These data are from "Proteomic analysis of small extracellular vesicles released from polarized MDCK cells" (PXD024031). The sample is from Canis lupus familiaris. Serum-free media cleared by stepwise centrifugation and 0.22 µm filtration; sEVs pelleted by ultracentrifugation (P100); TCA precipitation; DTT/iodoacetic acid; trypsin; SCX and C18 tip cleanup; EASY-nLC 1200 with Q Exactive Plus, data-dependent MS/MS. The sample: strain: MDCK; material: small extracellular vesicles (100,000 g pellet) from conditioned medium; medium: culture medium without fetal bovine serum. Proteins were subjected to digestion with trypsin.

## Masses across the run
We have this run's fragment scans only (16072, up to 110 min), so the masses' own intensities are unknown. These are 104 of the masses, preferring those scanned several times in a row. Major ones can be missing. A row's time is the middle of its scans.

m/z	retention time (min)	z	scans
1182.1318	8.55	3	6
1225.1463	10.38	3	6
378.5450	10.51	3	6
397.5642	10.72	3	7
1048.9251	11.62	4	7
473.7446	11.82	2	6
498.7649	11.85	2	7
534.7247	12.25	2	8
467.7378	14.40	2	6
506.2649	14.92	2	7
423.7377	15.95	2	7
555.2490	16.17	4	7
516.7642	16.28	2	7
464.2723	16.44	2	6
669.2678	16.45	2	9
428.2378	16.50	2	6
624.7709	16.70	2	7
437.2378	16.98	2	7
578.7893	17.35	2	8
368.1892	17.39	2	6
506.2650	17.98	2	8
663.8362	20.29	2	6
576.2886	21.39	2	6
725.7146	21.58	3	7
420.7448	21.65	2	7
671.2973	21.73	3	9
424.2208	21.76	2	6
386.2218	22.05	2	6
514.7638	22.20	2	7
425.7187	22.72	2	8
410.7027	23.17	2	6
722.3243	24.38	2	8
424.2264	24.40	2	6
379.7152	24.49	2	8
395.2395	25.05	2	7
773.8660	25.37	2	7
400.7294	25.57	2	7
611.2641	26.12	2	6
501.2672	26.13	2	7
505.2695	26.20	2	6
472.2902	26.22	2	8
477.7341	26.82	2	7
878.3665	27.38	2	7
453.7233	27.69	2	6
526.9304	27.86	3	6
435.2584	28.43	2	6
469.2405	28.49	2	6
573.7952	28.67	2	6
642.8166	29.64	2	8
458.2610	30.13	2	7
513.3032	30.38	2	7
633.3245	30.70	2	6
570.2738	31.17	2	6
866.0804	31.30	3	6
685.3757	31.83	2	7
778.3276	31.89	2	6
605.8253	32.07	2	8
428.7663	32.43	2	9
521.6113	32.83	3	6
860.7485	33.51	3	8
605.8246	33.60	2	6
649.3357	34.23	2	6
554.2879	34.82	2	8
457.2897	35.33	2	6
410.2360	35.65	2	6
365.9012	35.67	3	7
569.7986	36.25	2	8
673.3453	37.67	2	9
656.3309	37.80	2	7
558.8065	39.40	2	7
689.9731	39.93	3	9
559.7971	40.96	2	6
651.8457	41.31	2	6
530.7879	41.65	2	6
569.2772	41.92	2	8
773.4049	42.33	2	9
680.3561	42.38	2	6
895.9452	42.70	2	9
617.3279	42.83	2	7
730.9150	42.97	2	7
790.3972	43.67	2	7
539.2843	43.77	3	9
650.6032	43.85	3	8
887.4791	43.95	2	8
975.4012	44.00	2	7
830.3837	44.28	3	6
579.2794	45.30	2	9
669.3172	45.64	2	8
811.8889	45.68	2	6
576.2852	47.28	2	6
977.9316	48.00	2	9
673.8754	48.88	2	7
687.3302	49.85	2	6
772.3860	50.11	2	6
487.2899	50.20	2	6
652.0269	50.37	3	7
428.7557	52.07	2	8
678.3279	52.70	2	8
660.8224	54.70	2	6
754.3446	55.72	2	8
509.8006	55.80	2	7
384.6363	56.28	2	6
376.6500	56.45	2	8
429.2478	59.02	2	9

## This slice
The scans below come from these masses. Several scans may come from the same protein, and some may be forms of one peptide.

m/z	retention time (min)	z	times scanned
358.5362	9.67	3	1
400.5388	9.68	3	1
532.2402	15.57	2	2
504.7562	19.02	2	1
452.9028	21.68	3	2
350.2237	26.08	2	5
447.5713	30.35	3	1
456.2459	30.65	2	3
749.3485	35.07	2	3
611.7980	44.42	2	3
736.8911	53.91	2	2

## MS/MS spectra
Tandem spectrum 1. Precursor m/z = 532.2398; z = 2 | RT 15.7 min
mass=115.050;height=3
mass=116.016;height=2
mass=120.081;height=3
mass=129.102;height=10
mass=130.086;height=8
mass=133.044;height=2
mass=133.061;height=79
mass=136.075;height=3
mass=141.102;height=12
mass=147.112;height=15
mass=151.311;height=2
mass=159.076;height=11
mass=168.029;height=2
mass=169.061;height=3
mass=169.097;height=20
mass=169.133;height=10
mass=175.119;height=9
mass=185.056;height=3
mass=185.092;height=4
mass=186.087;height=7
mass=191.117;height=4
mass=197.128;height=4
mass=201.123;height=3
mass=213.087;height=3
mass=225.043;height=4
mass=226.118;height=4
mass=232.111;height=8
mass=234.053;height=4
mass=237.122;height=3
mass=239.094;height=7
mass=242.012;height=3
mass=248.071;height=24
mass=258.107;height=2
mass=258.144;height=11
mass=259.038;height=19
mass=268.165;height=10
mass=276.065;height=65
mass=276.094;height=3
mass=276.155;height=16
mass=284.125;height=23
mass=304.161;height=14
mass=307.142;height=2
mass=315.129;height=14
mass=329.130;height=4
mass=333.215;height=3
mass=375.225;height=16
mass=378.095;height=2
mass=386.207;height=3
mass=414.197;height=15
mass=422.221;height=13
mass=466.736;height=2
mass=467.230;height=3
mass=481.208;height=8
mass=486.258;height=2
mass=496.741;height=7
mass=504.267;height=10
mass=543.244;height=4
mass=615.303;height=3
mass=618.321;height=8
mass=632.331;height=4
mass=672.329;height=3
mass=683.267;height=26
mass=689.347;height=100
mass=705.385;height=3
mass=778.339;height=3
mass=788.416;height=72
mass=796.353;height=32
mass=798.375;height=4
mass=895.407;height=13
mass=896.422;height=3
Fragment assignments: y6 at 689.35, y7 at 788.42, b2 at 276.07, a2 at 248.07, y3 at 375.23, y2 at 276.16, int. VGQE at 414.20, y1 at 147.11, int. GQE at 315.13, y2-H2O at 258.14, y4 at 504.27, y1-H2O at 129.10, y1-NH3 at 130.09, int. GQ at 186.09, y5 at 632.33, y5-NH3 at 615.30, y4-H2O at 486.26, immonium C(cam) at 133.04, int. QE at 258.11
Plausible peptides: {"DC[+57.0215]VGQEVEK": "99%"}
Source protein: Phosphoglycerate kinase (PGK1, A0A8C0Z0D9)

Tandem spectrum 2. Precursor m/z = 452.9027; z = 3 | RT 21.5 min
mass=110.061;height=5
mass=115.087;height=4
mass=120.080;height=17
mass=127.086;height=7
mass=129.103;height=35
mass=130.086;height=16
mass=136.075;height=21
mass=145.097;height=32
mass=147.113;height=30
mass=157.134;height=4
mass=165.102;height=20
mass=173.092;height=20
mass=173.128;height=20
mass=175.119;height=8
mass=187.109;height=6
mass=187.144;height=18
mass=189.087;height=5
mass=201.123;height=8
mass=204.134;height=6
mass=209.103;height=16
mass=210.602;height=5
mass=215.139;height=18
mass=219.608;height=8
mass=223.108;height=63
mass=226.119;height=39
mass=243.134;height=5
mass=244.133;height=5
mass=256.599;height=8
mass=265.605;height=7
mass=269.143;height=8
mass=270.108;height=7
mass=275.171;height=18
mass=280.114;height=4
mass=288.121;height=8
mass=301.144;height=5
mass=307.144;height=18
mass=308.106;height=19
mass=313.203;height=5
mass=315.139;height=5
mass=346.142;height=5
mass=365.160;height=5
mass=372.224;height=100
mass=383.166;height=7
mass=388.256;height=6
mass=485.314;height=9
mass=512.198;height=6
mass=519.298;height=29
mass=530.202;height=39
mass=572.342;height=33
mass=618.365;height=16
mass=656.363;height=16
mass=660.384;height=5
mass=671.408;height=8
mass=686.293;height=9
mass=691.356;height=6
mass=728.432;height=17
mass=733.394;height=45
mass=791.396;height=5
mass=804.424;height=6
Fragment assignments: y3 at 372.22, b5 at 530.20, y1-H2O at 129.10, y5 at 572.34, y1 at 147.11, y2 at 275.17, y7 at 728.43, b2 at 209.10, y1-NH3 at 130.09, b7 at 686.29, y6 at 671.41, b5-H2O++ at 256.60, b5++ at 265.61, b4 at 383.17, b4-H2O at 365.16, b6++ at 315.14
Plausible peptides: {"AHSSM[+15.9949]VGVSLPQK": "99%"}
Source protein: Phosphoglycerate kinase (PGK1, A0A8C0Z0D9)

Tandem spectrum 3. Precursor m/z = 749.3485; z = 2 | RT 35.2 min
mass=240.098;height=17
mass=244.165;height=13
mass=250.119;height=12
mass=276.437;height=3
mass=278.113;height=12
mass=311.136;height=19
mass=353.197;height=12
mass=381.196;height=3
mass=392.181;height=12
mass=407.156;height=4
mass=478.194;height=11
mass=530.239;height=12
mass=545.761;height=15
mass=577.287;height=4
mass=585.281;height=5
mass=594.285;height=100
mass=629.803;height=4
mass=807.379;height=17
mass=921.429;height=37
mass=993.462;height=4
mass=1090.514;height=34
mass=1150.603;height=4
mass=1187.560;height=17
Fragment assignments: y8 at 921.43, b2 at 278.11, a2 at 250.12, b4 at 478.19, b3 at 407.16
Plausible peptides: {"NYEAVPC[+57.0215]ESTISK": "90%"}
Source protein: Adhesion G-protein coupled receptor G6 (ADGRG6, A0A8C0Q4Y4)

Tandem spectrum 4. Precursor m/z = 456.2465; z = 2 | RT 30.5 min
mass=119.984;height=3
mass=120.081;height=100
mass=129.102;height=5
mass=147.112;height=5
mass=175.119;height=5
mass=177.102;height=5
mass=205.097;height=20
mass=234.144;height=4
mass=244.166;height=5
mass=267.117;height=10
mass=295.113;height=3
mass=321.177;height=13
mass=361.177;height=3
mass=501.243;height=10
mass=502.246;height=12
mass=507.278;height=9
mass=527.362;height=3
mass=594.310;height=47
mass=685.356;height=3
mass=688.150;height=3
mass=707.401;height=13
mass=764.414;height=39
Fragment assignments: immonium F at 120.08, y6 at 594.31, y8 at 764.41, b2 at 205.10, y3 at 321.18, y5 at 507.28, a2 at 177.10, y1-H2O at 129.10, y1 at 147.11, y2 at 234.14
Plausible peptides: {"FGISSVSSK": "99%"}
Source protein: SAP domain-containing ribonucleoprotein (SARNP, A0A8C0Q3S7)

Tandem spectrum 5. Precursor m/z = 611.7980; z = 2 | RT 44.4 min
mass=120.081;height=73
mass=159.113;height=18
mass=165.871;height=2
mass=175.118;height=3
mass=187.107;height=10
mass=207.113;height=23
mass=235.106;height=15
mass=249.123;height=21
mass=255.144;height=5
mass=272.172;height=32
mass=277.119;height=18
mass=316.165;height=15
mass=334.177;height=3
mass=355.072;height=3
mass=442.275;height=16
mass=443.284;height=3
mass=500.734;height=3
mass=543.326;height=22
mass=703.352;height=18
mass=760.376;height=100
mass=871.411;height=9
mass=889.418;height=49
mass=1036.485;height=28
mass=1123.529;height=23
Fragment assignments: y7 at 760.38, immonium F at 120.08, y8 at 889.42, y2 at 272.17, y9 at 1036.49, y10 at 1123.53, int. SF-CO at 207.11, y5 at 543.33, int. FE-CO at 249.12, int. FE at 277.12, y6 at 703.35, a2 at 159.11, y4 at 442.28, int. SF at 235.11, b3-H2O at 316.17, b2 at 187.11, y8-H2O at 871.41, y2-NH3 at 255.14, y1 at 175.12, b3 at 334.18
Plausible peptides: {"VSFEGC[+57.0215]TGLPR": "99%"}
Source protein: Cadherin-1 (CDH1, F1PAA9)

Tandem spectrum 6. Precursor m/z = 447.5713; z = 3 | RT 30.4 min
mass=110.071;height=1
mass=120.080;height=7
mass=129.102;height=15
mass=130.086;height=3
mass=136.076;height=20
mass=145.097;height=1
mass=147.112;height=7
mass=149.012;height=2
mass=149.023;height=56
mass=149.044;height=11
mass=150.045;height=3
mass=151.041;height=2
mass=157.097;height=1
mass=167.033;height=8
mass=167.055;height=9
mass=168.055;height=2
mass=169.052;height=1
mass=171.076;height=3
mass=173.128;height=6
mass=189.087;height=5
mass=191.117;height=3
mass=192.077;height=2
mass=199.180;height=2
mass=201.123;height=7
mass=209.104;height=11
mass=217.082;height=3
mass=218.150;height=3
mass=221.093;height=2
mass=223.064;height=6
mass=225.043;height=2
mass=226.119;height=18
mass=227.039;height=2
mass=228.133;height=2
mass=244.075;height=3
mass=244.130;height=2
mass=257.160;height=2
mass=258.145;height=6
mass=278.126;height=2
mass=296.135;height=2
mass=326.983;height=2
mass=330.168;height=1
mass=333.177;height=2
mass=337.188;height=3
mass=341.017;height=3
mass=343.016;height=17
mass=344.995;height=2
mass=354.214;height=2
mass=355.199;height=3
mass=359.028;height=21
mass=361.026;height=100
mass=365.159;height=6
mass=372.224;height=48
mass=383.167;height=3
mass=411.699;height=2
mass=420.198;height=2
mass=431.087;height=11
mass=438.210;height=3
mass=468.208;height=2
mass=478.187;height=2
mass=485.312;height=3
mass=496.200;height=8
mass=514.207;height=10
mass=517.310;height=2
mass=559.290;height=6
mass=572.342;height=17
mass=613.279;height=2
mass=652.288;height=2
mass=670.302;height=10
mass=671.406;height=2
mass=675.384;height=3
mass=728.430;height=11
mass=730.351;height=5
Compared with scan 2, the neutral mass is about 15.99 Da lighter. Shared peaks include that scan's b2, b4, y1, y3, y5, y6 and y7. Moved by the same mass: scan 2's b5 to 514.21, b7 to 670.30.
Fragment assignments: y3 at 372.22, int. GVS-H2O at 226.12, y5 at 572.34, y1-H2O at 129.10, y7 at 728.43, b2 at 209.10, b7 at 670.30, b5 at 514.21, b5-H2O at 496.20, y1 at 147.11, y2-NH3 at 258.15, b4-H2O at 365.16, y4 at 485.31, b4 at 383.17, y1-NH3 at 130.09, y3-NH3 at 355.20, b6 at 613.28, b3 at 296.14, int. GVS at 244.13, y3-H2O at 354.21, y6 at 671.41, b7-H2O at 652.29, b3-H2O at 278.13, y2-H2O at 257.16, immonium H at 110.07
Plausible peptides: {"AHSSMVGVSLPQK": "99%"}
Source protein: Phosphoglycerate kinase (PGK1, A0A8C0Z0D9)

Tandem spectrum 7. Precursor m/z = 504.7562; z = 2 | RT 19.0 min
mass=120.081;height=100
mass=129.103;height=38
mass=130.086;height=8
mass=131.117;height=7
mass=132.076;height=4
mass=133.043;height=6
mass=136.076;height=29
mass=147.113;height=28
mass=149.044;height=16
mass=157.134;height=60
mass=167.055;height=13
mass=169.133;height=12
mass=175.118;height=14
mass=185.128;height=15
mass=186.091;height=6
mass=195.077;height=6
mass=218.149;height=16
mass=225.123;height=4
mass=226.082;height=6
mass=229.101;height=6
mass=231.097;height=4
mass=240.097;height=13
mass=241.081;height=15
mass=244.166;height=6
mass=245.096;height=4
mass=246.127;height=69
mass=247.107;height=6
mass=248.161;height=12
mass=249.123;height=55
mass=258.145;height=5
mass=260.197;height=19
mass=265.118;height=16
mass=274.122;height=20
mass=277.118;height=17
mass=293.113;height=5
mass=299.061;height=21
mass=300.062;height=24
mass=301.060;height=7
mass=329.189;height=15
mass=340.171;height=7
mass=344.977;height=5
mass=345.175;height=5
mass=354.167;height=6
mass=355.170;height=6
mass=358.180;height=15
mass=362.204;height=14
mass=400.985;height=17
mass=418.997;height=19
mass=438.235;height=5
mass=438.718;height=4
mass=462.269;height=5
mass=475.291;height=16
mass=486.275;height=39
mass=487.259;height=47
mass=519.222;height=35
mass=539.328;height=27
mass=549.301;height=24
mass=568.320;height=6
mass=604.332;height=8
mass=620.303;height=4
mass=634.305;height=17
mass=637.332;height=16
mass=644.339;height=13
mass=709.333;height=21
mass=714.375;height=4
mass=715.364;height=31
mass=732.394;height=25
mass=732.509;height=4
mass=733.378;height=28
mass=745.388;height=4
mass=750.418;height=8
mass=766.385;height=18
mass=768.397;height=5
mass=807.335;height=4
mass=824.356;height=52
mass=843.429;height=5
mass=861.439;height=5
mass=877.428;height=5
Fragment assignments: immonium F at 120.08, a2 at 249.12, y1-H2O at 129.10, y6-NH3 at 715.36, y1 at 147.11, y6 at 732.39, b2 at 277.12, y4 at 475.29, y6-NH3++ at 358.18, y3 at 362.20, y2 at 248.16, y5 at 604.33, y1-NH3 at 130.09, y7-H2O at 843.43, y7 at 861.44, y3-NH3 at 345.18, y6-H2O at 714.38
Plausible peptides: {"FEQEINTK": "99%"}
Source protein: non-specific serine/threonine protein kinase (STK10, A0A8C0PY59)

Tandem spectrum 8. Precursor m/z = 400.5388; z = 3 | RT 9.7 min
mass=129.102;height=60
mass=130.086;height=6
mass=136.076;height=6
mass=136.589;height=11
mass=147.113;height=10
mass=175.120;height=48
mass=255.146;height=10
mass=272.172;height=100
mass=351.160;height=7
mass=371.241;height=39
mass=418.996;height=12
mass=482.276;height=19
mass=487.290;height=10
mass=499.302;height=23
Fragment assignments: y2 at 272.17, y1 at 175.12, y3 at 371.24, y4 at 499.30, y4-NH3 at 482.28, y2++ at 136.59, y2-NH3 at 255.15, b6++ at 351.16
Plausible peptides: {"VKDENDQVPR": "90%"}
Source protein: Cadherin-16 (CDH16, A0A8C0RH91)

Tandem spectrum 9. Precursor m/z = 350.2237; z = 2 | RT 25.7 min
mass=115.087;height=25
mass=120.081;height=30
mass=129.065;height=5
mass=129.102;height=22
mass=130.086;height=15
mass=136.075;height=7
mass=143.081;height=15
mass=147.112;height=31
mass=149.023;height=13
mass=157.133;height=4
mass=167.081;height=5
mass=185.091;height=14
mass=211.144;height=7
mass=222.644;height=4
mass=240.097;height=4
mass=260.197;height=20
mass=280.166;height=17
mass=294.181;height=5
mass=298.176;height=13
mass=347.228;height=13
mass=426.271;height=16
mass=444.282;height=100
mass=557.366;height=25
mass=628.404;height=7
Fragment assignments: y4 at 444.28, y1 at 147.11, a2 at 115.09, y5 at 557.37, y1-H2O at 129.10, y2 at 260.20, int. IPS-H2O at 280.17, y4-H2O at 426.27, y1-NH3 at 130.09, b2 at 143.08, int. PS at 185.09, y3 at 347.23, int. IPS at 298.18, y6 at 628.40, int. IP at 211.14, int. PS-H2O at 167.08, y4++ at 222.64
Plausible peptides: {"AAIPSIK": "99%"}
Source protein: Phosphoglycerate kinase (PGK1, A0A8C0Z0D9)

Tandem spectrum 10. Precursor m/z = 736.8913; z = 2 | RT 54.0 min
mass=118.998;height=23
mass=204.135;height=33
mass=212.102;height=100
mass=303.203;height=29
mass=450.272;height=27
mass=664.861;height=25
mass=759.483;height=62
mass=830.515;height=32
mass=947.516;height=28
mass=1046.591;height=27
Fragment assignments: int. PN at 212.10, y7 at 759.48, y2 at 204.14, y8 at 830.52, y3 at 303.20, y10 at 1046.59, y4 at 450.27, y13++ at 664.86
Plausible peptides: {"GSPNASEAPLVFVGK": "99%"}
Source protein: Cytosol aminopeptidase (LAP3, A0A8C0M6L4)

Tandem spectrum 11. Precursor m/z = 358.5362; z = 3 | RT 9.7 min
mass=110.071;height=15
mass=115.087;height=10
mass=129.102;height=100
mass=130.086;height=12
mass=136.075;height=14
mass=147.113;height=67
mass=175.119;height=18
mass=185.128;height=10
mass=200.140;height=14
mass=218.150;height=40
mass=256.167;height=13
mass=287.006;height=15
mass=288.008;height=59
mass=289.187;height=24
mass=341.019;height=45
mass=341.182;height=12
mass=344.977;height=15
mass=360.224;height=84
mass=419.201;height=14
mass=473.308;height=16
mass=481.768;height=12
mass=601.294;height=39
Fragment assignments: y1-H2O at 129.10, y4 at 360.22, y1 at 147.11, y2 at 218.15, b6 at 601.29, y3 at 289.19, y5 at 473.31, y2-H2O at 200.14, int. ALA at 256.17, y1-NH3 at 130.09, int. AL at 185.13
Plausible peptides: {"NKETGALAAAK": "99%"}
Source protein: non-specific serine/threonine protein kinase (STK10, A0A8C0PY59)

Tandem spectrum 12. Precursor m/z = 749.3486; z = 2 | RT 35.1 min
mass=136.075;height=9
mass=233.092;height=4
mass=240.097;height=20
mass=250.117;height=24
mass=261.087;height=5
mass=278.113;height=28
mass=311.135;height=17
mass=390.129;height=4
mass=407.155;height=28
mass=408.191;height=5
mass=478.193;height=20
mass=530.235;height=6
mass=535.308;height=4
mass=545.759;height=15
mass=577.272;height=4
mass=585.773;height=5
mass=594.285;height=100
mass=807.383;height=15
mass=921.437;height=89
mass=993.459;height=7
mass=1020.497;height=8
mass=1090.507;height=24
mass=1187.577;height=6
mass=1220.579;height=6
Same precursor as scan 3 and at about the same time. Recurring here: that scan's b2, b3, b4 and y8.
Fragment assignments: y8 at 921.44, b2 at 278.11, b3 at 407.16, a2 at 250.12, b4 at 478.19, immonium Y at 136.08, y9 at 1020.50, y11 at 1220.58, b2-NH3 at 261.09, y5 at 535.31, b3-NH3 at 390.13
Plausible peptides: {"NYEAVPC[+57.0215]ESTISK": "90%"}
Source protein: Adhesion G-protein coupled receptor G6 (ADGRG6, A0A8C0Q4Y4)

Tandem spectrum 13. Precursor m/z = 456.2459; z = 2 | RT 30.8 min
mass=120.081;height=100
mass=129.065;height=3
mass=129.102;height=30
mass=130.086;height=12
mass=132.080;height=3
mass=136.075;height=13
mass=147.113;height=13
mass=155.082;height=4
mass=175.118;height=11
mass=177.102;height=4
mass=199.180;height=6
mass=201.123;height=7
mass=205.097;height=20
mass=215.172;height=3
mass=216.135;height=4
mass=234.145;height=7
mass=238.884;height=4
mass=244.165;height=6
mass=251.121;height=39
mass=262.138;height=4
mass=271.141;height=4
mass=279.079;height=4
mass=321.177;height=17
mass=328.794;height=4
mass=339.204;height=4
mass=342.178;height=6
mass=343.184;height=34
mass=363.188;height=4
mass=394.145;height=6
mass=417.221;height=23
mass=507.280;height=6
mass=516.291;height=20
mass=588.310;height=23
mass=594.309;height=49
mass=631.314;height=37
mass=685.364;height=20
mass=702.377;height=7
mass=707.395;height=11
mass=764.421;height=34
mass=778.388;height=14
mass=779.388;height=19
The same precursor as scan 4 and at about the same time. Shared peaks include that scan's b2, y1, y2, y3, y5, y6 and y8.
Fragment assignments: immonium F at 120.08, y6 at 594.31, y8 at 764.42, y1-H2O at 129.10, b2 at 205.10, y3 at 321.18, y1 at 147.11, y1-NH3 at 130.09, y7 at 707.40, y2 at 234.15, int. IS at 201.12, y5 at 507.28, a2 at 177.10, y2-H2O at 216.14
Plausible peptides: {"FGISSVSSK": "99%"}
Source protein: SAP domain-containing ribonucleoprotein (SARNP, A0A8C0Q3S7)
Further peaks fit a co-eluting peptide: MFDVGGQR [z=2] - y1 at 175.12, b3 at 394.15, y4 at 417.22, y5 at 516.29, y6 at 631.31, y7 at 778.39

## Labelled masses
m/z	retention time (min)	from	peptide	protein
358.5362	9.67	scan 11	NKETGALAAAK	STK10
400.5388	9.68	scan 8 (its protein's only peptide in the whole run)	VKDENDQVPR	CDH16 (rests on one peptide)
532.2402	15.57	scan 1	DC[+57.0215]VGQEVEK	PGK1
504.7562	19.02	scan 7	FEQEINTK	STK10
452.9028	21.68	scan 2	AHSSM[+15.9949]VGVSLPQK	PGK1
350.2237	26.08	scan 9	AAIPSIK	PGK1
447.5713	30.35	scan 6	AHSSMVGVSLPQK	PGK1
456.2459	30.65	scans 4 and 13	FGISSVSSK	SARNP
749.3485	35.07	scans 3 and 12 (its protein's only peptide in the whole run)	NYEAVPC[+57.0215]ESTISK	ADGRG6 (rests on one peptide)
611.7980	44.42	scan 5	VSFEGC[+57.0215]TGLPR	CDH1
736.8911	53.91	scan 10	GSPNASEAPLVFVGK	LAP3

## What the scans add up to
- Scans 1, 2, 6 and 9: 3 peptides of Phosphoglycerate kinase (PGK1, A0A8C0Z0D9). These scans cover residues 42-48, 98-106 and 172-184 of its 422 residues.
- Scans 7 and 11: 2 peptides of non-specific serine/threonine protein kinase (STK10, A0A8C0PY59). These scans cover residues 55-65 and 597-604 of its 967 residues.